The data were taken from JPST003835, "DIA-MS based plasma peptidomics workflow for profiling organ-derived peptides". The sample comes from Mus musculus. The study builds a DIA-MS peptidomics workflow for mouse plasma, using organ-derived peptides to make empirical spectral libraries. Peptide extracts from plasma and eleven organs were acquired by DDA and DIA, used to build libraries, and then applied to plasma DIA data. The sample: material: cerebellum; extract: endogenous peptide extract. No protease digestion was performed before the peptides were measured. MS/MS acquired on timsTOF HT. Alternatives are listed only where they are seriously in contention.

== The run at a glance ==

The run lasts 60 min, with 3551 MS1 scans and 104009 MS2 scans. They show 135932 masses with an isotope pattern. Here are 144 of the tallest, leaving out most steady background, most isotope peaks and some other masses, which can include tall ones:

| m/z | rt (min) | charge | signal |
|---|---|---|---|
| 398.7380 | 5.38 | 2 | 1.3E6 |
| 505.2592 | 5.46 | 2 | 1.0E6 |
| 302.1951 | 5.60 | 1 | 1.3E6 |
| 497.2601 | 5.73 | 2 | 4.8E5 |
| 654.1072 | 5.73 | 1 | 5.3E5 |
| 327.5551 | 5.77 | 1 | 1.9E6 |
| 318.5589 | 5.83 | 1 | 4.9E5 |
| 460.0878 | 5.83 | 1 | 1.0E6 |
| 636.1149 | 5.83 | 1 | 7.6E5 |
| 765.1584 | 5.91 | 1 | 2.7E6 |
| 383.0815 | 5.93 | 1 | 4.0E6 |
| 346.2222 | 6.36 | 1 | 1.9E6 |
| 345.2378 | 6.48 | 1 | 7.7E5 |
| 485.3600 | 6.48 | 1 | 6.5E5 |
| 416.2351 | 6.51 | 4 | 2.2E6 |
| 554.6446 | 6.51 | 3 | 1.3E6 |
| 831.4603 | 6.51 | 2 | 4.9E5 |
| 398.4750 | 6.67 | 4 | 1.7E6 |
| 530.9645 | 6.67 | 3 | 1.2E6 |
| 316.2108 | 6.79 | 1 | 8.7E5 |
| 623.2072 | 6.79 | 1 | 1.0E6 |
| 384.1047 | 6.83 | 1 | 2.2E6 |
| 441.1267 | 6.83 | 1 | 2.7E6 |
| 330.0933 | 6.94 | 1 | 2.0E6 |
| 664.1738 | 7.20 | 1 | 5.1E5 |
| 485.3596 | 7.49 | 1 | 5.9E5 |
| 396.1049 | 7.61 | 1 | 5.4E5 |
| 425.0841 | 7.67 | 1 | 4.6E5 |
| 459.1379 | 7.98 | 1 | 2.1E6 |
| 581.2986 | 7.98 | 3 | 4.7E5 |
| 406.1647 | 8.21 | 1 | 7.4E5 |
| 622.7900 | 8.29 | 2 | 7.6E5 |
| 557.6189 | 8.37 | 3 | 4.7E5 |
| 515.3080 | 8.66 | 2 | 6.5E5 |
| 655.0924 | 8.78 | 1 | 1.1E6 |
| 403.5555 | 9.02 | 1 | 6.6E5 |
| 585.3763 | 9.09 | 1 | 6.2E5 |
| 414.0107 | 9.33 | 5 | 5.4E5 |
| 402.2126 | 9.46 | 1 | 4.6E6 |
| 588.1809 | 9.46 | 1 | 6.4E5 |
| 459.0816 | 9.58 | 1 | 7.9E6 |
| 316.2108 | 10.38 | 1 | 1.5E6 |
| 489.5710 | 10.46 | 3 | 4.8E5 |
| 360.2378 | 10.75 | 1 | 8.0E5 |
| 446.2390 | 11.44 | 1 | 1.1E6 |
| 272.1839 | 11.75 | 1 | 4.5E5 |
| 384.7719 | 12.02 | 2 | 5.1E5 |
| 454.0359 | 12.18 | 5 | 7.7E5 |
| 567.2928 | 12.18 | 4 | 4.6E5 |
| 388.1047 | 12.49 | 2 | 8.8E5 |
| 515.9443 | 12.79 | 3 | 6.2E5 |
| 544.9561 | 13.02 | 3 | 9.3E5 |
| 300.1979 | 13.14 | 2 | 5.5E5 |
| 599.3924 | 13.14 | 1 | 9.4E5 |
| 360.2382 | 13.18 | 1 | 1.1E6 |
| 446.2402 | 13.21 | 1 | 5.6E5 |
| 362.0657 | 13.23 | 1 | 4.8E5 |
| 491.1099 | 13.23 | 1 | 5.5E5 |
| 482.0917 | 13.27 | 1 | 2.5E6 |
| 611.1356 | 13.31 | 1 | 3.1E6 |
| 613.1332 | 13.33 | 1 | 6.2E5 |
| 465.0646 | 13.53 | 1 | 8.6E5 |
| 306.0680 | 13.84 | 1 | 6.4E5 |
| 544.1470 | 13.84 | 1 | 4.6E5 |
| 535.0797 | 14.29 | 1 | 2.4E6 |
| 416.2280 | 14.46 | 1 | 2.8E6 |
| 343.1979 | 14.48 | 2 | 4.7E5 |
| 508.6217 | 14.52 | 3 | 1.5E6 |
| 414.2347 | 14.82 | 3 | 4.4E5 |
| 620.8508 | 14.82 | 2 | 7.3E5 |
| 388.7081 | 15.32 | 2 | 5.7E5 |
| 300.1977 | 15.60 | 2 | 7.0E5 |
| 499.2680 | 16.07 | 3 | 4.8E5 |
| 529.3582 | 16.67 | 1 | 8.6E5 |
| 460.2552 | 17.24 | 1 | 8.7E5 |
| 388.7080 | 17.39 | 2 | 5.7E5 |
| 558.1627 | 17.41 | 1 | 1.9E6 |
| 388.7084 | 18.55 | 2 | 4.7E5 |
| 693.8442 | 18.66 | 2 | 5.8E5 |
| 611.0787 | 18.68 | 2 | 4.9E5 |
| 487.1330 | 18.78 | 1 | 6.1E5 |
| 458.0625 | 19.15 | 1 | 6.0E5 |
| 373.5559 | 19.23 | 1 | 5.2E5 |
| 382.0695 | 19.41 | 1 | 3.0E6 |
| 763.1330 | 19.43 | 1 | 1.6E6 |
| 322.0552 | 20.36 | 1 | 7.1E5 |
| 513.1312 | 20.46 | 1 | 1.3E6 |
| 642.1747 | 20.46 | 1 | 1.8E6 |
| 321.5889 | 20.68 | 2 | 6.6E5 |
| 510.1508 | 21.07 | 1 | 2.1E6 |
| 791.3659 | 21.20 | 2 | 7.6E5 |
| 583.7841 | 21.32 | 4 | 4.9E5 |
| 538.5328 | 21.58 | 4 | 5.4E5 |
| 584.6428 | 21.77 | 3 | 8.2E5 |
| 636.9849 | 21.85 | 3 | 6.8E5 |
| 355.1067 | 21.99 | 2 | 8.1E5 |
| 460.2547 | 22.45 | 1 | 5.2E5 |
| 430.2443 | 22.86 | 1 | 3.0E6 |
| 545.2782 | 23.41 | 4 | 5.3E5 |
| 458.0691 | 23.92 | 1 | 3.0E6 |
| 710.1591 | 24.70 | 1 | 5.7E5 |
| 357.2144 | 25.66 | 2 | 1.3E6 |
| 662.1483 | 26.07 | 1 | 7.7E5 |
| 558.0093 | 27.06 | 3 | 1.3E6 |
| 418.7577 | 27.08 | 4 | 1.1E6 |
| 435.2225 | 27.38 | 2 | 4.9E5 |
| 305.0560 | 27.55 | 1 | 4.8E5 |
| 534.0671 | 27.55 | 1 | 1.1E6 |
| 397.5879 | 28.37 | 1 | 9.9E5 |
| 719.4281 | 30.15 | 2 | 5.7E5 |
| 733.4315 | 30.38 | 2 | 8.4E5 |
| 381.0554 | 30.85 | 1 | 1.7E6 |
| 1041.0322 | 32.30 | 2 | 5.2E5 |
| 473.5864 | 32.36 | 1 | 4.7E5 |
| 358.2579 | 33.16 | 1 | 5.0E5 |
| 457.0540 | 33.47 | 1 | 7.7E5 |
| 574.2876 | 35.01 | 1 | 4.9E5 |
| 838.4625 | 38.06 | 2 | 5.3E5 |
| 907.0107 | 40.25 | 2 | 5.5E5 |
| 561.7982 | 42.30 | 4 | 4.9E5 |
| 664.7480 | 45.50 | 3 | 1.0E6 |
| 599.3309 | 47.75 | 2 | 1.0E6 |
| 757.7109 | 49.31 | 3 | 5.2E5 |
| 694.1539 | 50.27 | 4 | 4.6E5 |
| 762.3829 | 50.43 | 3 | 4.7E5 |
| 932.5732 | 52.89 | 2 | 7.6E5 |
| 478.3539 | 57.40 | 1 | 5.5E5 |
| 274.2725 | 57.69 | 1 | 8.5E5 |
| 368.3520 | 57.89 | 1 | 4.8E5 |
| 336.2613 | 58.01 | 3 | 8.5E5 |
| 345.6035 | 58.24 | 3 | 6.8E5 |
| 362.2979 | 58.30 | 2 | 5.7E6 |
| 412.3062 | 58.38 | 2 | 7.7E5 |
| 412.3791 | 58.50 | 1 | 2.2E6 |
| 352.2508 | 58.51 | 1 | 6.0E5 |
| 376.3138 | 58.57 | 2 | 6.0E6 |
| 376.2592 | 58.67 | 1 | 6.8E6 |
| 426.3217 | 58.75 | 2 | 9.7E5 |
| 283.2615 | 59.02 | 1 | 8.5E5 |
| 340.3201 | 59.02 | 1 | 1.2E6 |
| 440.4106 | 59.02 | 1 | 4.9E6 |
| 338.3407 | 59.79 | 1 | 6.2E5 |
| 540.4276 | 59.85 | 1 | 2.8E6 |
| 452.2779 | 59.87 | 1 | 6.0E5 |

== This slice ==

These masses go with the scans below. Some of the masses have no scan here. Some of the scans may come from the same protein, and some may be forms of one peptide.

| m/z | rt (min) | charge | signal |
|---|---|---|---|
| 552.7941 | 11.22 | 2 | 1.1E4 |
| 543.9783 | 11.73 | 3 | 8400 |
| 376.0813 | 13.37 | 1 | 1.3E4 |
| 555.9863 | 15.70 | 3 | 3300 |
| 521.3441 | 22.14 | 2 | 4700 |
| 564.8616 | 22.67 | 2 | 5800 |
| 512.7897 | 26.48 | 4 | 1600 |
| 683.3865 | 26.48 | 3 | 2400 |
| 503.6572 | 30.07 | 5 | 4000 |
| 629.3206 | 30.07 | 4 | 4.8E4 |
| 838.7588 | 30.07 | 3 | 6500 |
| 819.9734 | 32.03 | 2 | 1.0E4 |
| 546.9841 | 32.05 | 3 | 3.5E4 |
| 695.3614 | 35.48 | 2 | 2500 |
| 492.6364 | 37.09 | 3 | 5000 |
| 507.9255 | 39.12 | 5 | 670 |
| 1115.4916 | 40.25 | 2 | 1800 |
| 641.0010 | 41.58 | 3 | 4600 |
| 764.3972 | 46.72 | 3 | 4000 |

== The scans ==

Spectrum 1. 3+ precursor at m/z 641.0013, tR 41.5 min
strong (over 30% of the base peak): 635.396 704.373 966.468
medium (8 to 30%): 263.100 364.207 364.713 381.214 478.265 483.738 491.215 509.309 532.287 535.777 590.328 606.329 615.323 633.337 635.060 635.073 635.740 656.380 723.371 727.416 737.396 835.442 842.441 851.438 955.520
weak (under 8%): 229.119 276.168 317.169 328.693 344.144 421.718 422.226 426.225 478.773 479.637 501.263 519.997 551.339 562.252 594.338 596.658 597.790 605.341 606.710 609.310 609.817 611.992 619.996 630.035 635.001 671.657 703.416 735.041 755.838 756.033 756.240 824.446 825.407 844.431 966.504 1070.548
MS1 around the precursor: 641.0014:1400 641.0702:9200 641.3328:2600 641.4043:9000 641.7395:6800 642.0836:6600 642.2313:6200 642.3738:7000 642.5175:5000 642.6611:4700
Ion assignments:
381.214: y3
509.309: y4
656.380: y5
328.693: y5(2+)
727.416: y6
364.207: y6(2+)
842.441: y7
421.718: y7(2+)
955.520: y8
478.265: y8(2+)
1070.548: y9
535.777: y9(2+)
609.310: y10(2+)
532.287: b4
633.337: b5
317.169: b5(2+)
704.373: b6
851.438: b7
426.225: b7(2+)
966.468: b8
483.738: b8(2+)
597.790: b10(2+)
825.407: y7-NH3
615.323: b5-H2O
605.341: a5
635.001: p-H2O(3+)
229.119: internal LD
276.168: internal FK
344.144: internal DLD
491.215: internal FDLD
609.817: y10(2+) iso1
Best hit: RFLDTAFDLDAFKKFS (confidence 0.99)

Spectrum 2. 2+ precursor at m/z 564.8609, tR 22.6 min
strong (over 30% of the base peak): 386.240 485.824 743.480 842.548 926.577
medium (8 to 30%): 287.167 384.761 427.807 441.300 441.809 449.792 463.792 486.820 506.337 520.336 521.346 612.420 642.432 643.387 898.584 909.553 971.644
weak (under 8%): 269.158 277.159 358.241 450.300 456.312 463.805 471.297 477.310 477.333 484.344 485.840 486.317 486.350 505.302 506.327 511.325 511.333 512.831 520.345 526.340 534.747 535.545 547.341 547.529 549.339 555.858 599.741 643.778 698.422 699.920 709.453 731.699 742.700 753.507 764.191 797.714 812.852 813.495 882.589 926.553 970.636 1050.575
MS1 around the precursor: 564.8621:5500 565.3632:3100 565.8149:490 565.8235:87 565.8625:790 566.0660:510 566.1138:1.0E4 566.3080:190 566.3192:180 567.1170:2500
Ion assignments:
642.432: y6
743.480: y7
842.548: y8
970.636: y9
485.824: y9(2+)
521.346: y10(2+)
386.240: b4
643.387: b6
813.495: b8
926.577: b9
463.792: b9(2+)
520.336: b10(2+)
477.310: y9-NH3(2+)
512.831: y10-NH3(2+)
269.158: b3-H2O
909.553: b9-NH3
511.333: b10-H2O(2+)
898.584: a9
555.858: p-H2O(2+)
971.644: y9 iso1
Best hit: SAKVTRLGLLA (confidence 0.99)

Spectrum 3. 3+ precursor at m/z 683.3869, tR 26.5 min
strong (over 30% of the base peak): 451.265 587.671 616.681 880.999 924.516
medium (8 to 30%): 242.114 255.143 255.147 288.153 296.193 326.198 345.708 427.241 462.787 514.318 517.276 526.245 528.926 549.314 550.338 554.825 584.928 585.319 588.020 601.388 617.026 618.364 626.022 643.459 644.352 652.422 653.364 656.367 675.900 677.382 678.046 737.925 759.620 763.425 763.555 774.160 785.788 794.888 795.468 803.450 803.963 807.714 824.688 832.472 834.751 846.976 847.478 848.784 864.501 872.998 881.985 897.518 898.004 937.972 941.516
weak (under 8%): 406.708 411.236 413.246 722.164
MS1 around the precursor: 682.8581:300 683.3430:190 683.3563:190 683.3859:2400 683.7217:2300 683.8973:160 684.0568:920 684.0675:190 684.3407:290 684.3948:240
Ion assignments:
255.147: y2
451.265: y4
550.338: y5
554.825: y10(2+)
803.963: y15(2+)
832.472: y16(2+)
880.999: y17(2+)
587.671: y17(3+)
924.516: y18(2+)
616.681: y18(3+)
288.153: b3
897.518: b18(2+)
677.382: p-H2O(3+)
242.114: internal SPG
411.236: internal PGGAK
Best hit: SISPGGAKLEISTKEVPVVH (confidence 0.90)

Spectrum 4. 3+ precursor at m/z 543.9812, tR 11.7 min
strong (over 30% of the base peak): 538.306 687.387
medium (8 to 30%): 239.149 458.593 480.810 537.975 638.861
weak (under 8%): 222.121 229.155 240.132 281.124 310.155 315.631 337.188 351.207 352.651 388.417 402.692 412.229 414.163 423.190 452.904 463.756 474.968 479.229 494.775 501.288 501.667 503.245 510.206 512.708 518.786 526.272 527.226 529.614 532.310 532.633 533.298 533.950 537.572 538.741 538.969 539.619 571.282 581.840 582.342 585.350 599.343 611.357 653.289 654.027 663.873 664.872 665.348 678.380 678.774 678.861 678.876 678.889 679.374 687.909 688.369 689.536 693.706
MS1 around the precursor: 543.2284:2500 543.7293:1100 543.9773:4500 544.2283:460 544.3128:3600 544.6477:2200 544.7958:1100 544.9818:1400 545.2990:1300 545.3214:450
Ion assignments:
480.810: y7(2+)
581.840: y9(2+)
638.861: y11(2+)
687.387: y12(2+)
458.593: y12(3+)
501.288: y13(3+)
678.380: y12-H2O(2+)
678.876: y12-NH3(2+)
239.149: b2-H2O
240.132: b2-NH3
337.188: b3-NH3
653.289: b7-NH3
537.975: p-H2O(3+)
538.306: p-NH3(3+)
414.163: internal PGGSD
679.374: y12-NH3(2+) iso1
Best hit: QKPGGSDFLRKRLQ (confidence 0.90)

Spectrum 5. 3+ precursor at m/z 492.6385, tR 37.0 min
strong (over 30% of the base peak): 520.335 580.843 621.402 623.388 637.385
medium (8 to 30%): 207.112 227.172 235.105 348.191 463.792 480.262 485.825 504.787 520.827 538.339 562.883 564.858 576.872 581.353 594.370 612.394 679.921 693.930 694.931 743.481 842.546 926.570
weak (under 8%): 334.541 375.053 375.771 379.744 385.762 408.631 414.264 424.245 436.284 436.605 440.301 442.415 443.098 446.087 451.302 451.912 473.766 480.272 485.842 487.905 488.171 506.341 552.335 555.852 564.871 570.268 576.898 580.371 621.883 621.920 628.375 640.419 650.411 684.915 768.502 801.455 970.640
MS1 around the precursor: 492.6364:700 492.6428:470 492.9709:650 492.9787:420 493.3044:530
Relative to scan 2, this peptide measures about 347.19 Da heavier. The peaks in common include scan 2's y7, y8, y9 and y9(2+). Shifted by that mass, divided by the ion's charge: that scan's b9(2+) to 637.385 (b12(2+) here), b10(2+) to 693.930 (b13(2+) here), y10(2+) to 694.931 (y13(2+) here).
Ion assignments:
743.481: y7
842.546: y8
970.640: y9
485.825: y9(2+)
564.858: y11(2+)
621.402: y12(2+)
694.931: y13(2+)
235.105: b2
348.191: b3
552.335: b10(2+)
580.843: b11(2+)
637.385: b12(2+)
693.930: b13(2+)
555.852: y11-H2O(2+)
612.394: y12-H2O(2+)
628.375: b12-H2O(2+)
684.915: b13-H2O(2+)
207.112: a2
440.301: internal RLGL
Best hit: SFLSAKVTRLGLLA (confidence 0.99)

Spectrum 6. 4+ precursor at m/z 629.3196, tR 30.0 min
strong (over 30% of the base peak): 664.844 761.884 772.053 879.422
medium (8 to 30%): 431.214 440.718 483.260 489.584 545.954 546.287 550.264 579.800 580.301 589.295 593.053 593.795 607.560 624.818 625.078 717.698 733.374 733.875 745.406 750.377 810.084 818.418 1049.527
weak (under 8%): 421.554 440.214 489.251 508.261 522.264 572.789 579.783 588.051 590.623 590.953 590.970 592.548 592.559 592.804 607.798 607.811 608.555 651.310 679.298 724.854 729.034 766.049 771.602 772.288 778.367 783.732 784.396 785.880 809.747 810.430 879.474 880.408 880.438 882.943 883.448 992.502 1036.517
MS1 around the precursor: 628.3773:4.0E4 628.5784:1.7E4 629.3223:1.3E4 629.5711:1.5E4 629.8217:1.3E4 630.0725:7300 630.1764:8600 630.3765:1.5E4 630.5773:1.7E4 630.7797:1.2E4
Ion assignments:
745.406: y5
664.844: y10(2+)
733.374: y11(2+)
489.251: y11(3+)
761.884: y12(2+)
508.261: y12(3+)
818.418: y13(2+)
545.954: y13(3+)
882.943: y14(2+)
717.698: y17(3+)
772.053: y18(3+)
809.747: y19(3+)
607.560: y19(4+)
750.377: b6
879.422: b7
440.214: b7(2+)
992.502: b8
1049.527: b9
593.795: b10(2+)
590.623: b15(3+)
783.732: b19(3+)
607.798: y9-NH3(2+)
724.854: y11-NH3(2+)
431.214: b7-H2O(2+)
624.818: p-H2O(4+)
550.264: internal YRTE
546.287: y13(3+) iso1
590.953: b15(3+) iso1
607.811: y19(4+) iso1
733.875: y11(2+) iso1
810.084: y19(3+) iso1
883.448: y14(2+) iso1
Best hit: SLYRTEELGHPRSQDYRLFF (confidence 0.99)

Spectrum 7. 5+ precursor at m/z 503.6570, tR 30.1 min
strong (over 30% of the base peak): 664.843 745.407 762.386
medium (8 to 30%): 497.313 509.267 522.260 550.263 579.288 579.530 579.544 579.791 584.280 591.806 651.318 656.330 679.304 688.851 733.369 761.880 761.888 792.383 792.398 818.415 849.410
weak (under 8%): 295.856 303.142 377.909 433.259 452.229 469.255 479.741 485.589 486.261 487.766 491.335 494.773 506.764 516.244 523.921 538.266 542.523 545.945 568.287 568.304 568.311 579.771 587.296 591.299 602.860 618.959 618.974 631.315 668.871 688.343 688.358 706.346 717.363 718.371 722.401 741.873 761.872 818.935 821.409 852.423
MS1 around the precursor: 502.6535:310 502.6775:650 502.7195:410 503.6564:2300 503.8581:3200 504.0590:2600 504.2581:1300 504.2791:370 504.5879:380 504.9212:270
The same neutral mass as scan 6, at another charge and at about the same time. Shared peaks include scan 6's y5, y10(2+), y11(2+), y12(2+), y13(2+) and y13(3+).
Ion assignments:
745.407: y5
538.266: y8(2+)
664.843: y10(2+)
733.369: y11(2+)
761.880: y12(2+)
818.415: y13(2+)
545.945: y13(3+)
656.330: y10-NH3(2+)
469.255: internal PRSQ
516.244: internal RTEE
550.263: internal YRTE
584.280: internal PRSQD
Best hit: SLYRTEELGHPRSQDYRLFF (confidence 0.90)

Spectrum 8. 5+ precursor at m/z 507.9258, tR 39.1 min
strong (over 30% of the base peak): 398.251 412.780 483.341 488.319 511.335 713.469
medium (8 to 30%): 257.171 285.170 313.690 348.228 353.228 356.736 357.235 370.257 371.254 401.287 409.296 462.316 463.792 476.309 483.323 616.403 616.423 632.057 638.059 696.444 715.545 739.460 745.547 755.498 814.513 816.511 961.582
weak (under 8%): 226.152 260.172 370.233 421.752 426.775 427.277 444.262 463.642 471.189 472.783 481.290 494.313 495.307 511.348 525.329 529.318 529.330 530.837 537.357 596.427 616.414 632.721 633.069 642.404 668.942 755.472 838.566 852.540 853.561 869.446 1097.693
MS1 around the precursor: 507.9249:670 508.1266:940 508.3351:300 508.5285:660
Ion assignments:
401.287: y3
488.319: y4
616.414: y5
713.469: y6
357.235: y6(2+)
814.513: y7
961.582: y8
481.290: y8(2+)
530.837: y9(2+)
638.059: y16(3+)
285.170: b2
398.251: b3
511.335: b4
696.444: y6-NH3
348.228: y6-H2O(2+)
472.783: y8-NH3(2+)
494.313: b4-NH3
852.540: b14-H2O(2+)
257.171: a2
370.257: a3
483.341: a4
739.460: internal PFRKPL
Best hit: RQILLPFRKPLIVFTPKSLLR (confidence 0.99)

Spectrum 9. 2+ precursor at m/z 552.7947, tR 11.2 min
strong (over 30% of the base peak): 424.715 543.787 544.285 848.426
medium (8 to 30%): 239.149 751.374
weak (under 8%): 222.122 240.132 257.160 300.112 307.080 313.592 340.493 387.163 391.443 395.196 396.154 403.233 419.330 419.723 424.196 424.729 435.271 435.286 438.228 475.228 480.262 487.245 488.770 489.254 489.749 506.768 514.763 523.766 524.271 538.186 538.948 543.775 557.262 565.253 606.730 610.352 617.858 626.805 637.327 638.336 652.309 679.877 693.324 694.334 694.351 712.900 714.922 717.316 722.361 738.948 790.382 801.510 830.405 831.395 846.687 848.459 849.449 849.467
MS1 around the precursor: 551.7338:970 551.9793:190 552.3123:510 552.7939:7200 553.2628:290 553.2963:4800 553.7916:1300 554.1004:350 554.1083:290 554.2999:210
Ion assignments:
435.271: y3
637.327: y5
694.351: y6
751.374: y7
848.426: y8
424.715: y8(2+)
488.770: y9(2+)
257.160: b2
830.405: y8-H2O
831.395: y8-NH3
239.149: b2-H2O
240.132: b2-NH3
652.309: b7-H2O
543.787: p-H2O(2+)
544.285: p-NH3(2+)
Best hit: QKPGGSDFLR (confidence 0.99)

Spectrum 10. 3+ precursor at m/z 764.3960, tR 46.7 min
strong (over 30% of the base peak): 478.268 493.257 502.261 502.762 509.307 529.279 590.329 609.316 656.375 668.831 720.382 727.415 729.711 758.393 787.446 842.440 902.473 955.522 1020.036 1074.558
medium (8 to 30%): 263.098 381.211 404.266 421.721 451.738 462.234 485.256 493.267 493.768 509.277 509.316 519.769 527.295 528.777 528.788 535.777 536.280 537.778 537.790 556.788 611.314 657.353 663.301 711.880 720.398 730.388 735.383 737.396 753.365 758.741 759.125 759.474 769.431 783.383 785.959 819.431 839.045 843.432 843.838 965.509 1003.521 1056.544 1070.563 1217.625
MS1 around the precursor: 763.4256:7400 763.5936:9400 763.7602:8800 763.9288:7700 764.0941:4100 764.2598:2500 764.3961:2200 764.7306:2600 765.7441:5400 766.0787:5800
Against scan 1, the neutral mass is about 370.18 Da heavier. The peaks in common include that scan's y6, y7, y7(2+), y8, y8(2+), y9, y9(2+) and y10(2+). Moved by the same mass, divided by the ion's charge: scan 1's b4 to 902.473 (b7 here), b5 to 1003.521 (b8 here), b5(2+) to 502.261 (b8(2+) here), b6 to 1074.558 (b9 here), b7(2+) to 611.314 (b10(2+) here).
Ion assignments:
381.211: y3
509.307: y4
656.375: y5
727.415: y6
842.440: y7
421.721: y7(2+)
955.522: y8
478.268: y8(2+)
1070.563: y9
535.777: y9(2+)
1217.625: y10
609.316: y10(2+)
527.295: b4
787.446: b6
902.473: b7
451.738: b7(2+)
1003.521: b8
502.261: b8(2+)
1074.558: b9
537.778: b9(2+)
611.314: b10(2+)
668.831: b11(2+)
1020.036: b17(2+)
509.277: b4-H2O
769.431: b6-H2O
493.257: b8-H2O(2+)
1056.544: b9-H2O
528.777: b9-H2O(2+)
529.279: b9-NH3(2+)
758.393: p-H2O(3+)
404.266: internal FKK
462.234: internal DAFK
536.280: y9(2+) iso1
Best hit: ELQRFLDTAFDLDAFKKFS (confidence 0.99)

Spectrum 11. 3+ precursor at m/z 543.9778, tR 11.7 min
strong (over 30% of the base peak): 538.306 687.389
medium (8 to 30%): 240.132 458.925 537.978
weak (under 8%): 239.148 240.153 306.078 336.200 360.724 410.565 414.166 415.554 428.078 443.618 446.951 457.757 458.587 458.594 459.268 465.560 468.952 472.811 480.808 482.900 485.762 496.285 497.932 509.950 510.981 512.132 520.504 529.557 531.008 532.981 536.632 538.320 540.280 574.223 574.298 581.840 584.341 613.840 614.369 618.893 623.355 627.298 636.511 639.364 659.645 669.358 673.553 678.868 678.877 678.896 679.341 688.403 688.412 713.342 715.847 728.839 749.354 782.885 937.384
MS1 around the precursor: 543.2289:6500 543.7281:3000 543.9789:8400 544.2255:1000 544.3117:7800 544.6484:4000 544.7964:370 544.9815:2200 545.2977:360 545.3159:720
The same precursor as scan 4 and at about the same time. Recurring here: scan 4's y7(2+), y9(2+), y12(2+) and y12(3+).
Ion assignments:
480.808: y7(2+)
538.320: y8(2+)
581.840: y9(2+)
687.389: y12(2+)
458.594: y12(3+)
678.877: y12-NH3(2+)
239.148: b2-H2O
240.132: b2-NH3
336.200: b3-H2O
537.978: p-H2O(3+)
538.306: p-NH3(3+)
Best hit: QKPGGSDFLRKRLQ (confidence 0.90)

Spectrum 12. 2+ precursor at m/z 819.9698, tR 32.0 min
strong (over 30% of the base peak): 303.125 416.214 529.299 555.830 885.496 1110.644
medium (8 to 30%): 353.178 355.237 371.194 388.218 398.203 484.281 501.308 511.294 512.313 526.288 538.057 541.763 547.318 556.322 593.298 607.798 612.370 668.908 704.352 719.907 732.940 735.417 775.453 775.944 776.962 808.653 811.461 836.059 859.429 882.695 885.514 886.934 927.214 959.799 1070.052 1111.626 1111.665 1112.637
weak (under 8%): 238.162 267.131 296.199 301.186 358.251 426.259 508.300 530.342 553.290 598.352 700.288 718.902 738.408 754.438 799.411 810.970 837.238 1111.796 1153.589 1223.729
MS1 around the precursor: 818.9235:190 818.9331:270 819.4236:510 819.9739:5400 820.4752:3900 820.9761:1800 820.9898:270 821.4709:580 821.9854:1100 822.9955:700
Ion assignments:
885.496: y8
1110.644: y10
555.830: y10(2+)
1223.729: y11
612.370: y11(2+)
668.908: y12(2+)
732.940: y14(2+)
303.125: b4
416.214: b5
529.299: b6
754.438: b8
426.259: b9(2+)
718.902: b14(2+)
775.453: b15(2+)
512.313: y5-NH3
547.318: y10-NH3(2+)
398.203: b5-H2O
511.294: b6-H2O
388.218: a5
810.970: p-H2O(2+)
811.461: p-NH3(2+)
738.408: internal PKPQMR
Best hit: SSGALLPKPQMRGLLA (confidence 0.99)

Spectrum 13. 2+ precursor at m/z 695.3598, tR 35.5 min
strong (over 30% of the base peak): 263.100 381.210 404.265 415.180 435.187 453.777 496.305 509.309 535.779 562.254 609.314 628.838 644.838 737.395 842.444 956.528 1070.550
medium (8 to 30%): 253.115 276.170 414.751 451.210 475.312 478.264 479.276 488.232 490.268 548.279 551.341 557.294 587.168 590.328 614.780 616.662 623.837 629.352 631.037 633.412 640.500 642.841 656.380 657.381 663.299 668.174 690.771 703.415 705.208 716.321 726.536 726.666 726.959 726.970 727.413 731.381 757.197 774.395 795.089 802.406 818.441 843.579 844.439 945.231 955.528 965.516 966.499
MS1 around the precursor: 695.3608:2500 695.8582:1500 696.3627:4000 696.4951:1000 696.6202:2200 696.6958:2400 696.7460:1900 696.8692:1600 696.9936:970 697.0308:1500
Compared with scan 1, this peptide measures about 531.28 Da lighter. The peaks in common include scan 1's y5, y6, y7, y8, y8(2+), y9, y9(2+) and y10(2+). Shifted by that mass: that scan's b8 to 435.187 (b4 here).
Ion assignments:
253.115: y2
381.210: y3
509.309: y4
656.380: y5
727.413: y6
842.444: y7
955.528: y8
478.264: y8(2+)
1070.550: y9
535.779: y9(2+)
609.314: y10(2+)
644.838: y11(2+)
435.187: b4
548.279: b5
663.299: b6
642.841: b11(2+)
716.321: b7-H2O
404.265: internal FKK
415.180: internal DLDA
Best hit: TAFDLDAFKKFS (confidence 0.99)

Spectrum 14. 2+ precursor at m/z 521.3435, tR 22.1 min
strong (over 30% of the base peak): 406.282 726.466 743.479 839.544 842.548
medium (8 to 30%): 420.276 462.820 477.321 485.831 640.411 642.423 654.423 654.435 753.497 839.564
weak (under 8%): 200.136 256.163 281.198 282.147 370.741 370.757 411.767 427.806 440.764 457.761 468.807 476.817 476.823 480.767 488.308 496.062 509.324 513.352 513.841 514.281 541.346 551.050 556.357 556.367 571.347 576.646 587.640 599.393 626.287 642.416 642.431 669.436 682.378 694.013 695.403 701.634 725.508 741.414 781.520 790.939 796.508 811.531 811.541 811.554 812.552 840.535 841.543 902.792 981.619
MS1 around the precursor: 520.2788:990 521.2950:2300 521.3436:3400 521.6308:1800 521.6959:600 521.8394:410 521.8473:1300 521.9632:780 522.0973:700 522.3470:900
Against scan 2, this peptide measures about 87.03 Da lighter. Shared peaks include that scan's y6, y7, y8 and y9(2+). Shifted by that mass, divided by the ion's charge: that scan's b6 to 556.357 (b5 here), b8 to 726.466 (b7 here), b9 to 839.544 (b8 here), b9(2+) to 420.276 (b8(2+) here), b10(2+) to 476.817 (b9(2+) here).
Ion assignments:
642.431: y6
743.479: y7
842.548: y8
485.831: y9(2+)
200.136: b2
556.357: b5
669.436: b6
726.466: b7
839.544: b8
420.276: b8(2+)
476.817: b9(2+)
281.198: b3-H2O
411.767: b8-NH3(2+)
811.554: a8
Best hit: AKVTRLGLLA (confidence 0.99)

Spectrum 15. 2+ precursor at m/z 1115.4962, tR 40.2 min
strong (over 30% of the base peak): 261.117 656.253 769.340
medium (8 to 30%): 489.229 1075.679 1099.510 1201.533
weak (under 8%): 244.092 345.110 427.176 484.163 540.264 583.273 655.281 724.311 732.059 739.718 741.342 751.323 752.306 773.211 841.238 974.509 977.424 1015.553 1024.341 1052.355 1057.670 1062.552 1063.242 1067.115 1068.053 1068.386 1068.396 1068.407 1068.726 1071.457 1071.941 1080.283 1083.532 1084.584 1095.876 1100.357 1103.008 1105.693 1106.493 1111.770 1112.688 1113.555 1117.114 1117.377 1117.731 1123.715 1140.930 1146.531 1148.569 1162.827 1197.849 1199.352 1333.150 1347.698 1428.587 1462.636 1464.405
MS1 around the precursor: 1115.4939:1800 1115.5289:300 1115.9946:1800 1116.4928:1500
Ion assignments:
261.117: y2
489.229: y4
345.110: b3
656.253: b6
769.340: b7
244.092: y2-NH3
751.323: b7-H2O
752.306: b7-NH3
1462.636: b13-H2O
741.342: a7
1106.493: p-H2O(2+)
583.273: internal PDLQE
Best hit: NDDPDVLPDLQEENFDINQ (confidence 0.90)

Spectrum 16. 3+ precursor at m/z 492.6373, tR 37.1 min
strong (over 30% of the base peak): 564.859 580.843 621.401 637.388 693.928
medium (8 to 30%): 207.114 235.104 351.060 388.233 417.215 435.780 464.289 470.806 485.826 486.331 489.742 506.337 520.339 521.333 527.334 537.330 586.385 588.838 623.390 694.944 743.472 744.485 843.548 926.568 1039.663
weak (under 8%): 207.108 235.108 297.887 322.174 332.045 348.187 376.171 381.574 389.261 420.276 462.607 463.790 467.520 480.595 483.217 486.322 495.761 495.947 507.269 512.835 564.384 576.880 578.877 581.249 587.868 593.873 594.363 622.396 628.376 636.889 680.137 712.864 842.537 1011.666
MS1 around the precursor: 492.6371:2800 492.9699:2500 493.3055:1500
The same precursor as scan 5 and at about the same time. The peaks in common include scan 5's b12(2+), b13(2+), y7, y8, y9(2+), y11(2+), y12(2+) and y13(2+).
Ion assignments:
486.331: y5
743.472: y7
842.537: y8
485.826: y9(2+)
521.333: y10(2+)
564.859: y11(2+)
621.401: y12(2+)
694.944: y13(2+)
235.108: b2
348.187: b3
580.843: b11(2+)
637.388: b12(2+)
693.928: b13(2+)
512.835: y10-NH3(2+)
417.215: b4-H2O
628.376: b12-H2O(2+)
207.114: a2
Best hit: SFLSAKVTRLGLLA (confidence 0.99)

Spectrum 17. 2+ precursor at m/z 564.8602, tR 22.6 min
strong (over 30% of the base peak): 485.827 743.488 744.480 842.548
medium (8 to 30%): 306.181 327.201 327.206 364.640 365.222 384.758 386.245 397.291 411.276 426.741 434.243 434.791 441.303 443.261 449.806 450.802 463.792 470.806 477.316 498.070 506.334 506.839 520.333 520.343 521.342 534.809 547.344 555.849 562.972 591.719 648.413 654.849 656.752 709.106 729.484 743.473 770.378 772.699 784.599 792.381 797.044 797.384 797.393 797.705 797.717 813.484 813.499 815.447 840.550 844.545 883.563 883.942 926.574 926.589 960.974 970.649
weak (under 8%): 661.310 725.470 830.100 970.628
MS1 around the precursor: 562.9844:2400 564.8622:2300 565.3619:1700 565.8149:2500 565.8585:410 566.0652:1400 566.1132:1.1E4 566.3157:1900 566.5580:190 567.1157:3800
Same precursor as scan 2 and at about the same time. Recurring here: that scan's b9, b9(2+), b10(2+), y7, y8, y9, y9(2+) and y10(2+).
Ion assignments:
743.473: y7
842.548: y8
970.649: y9
485.827: y9(2+)
521.342: y10(2+)
386.245: b4
813.499: b8
926.574: b9
463.792: b9(2+)
520.333: b10(2+)
725.470: y7-H2O
477.316: y9-NH3(2+)
555.849: p-H2O(2+)
Best hit: SAKVTRLGLLA (confidence 0.99)

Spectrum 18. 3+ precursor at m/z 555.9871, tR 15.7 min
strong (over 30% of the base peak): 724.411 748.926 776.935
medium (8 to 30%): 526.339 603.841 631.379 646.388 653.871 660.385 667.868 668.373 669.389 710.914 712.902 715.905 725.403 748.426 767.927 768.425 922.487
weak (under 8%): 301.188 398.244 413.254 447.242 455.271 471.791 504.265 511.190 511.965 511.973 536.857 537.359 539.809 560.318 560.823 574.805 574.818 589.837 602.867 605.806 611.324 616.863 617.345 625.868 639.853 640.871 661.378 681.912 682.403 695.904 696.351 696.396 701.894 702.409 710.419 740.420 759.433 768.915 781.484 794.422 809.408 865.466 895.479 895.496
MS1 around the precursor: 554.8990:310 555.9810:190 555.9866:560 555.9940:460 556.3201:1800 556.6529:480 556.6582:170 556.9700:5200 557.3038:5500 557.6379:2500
Ion assignments:
631.379: y6
640.871: y12(2+)
669.389: y13(2+)
712.902: y14(2+)
748.426: y15(2+)
776.935: y16(2+)
922.487: b10
667.868: b14(2+)
724.411: b15(2+)
660.385: y13-H2O(2+)
767.927: y16-H2O(2+)
768.425: y16-NH3(2+)
715.905: b15-NH3(2+)
413.254: internal IKNG
748.926: y15(2+) iso1
Best hit: IGASGVGRSHIKNGLLS (confidence 0.99)

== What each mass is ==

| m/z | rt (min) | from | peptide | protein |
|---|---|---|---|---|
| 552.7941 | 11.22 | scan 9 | QKPGGSDFLR | Arpp19 |
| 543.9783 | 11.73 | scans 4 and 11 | QKPGGSDFLRKRLQ | Arpp19 |
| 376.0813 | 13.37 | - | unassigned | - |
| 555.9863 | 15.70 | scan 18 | IGASGVGRSHIKNGLLS | Mpp1 |
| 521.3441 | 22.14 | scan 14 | AKVTRLGLLA | Snta1 |
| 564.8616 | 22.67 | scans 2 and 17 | SAKVTRLGLLA | Snta1 |
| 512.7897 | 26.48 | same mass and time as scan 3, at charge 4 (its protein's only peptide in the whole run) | SISPGGAKLEISTKEVPVVH | Epb41l3 (rests on one peptide) |
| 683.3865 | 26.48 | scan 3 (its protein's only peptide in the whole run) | SISPGGAKLEISTKEVPVVH | Epb41l3 (rests on one peptide) |
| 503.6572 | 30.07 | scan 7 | SLYRTEELGHPRSQDYRLFF | Ppa2 |
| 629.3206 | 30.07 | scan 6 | SLYRTEELGHPRSQDYRLFF | Ppa2 |
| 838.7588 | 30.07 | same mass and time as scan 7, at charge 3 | SLYRTEELGHPRSQDYRLFF | Ppa2 |
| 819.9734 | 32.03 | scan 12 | SSGALLPKPQMRGLLA | Cox6c |
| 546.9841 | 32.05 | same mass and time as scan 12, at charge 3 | SSGALLPKPQMRGLLA | Cox6c |
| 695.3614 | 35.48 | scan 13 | TAFDLDAFKKFS | Ogdh |
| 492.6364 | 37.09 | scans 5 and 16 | SFLSAKVTRLGLLA | Snta1 |
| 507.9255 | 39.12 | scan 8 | RQILLPFRKPLIVFTPKSLLR | Ogdh |
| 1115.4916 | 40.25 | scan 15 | NDDPDVLPDLQEENFDINQ | Ogdh |
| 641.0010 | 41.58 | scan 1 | RFLDTAFDLDAFKKFS | Ogdh |
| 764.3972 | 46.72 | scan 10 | ELQRFLDTAFDLDAFKKFS | Ogdh |

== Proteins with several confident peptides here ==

- Scans 1, 8, 10, 13 and 15: 5 peptides of 2-oxoglutarate dehydrogenase complex component E1 (Ogdh, Q60597). These scans cover residues 803-821, 844-864 and 1005-1023 of its 1023 residues.
- Scans 2, 5, 14, 16 and 17: 3 peptides of Alpha-1-syntrophin (Snta1, Q61234). These scans cover residues 490-503 of its 503 residues.
- Scans 4, 9 and 11: 2 peptides of cAMP-regulated phosphoprotein 19 (Arpp19, P56212). These scans cover residues 41-54 of its 112 residues.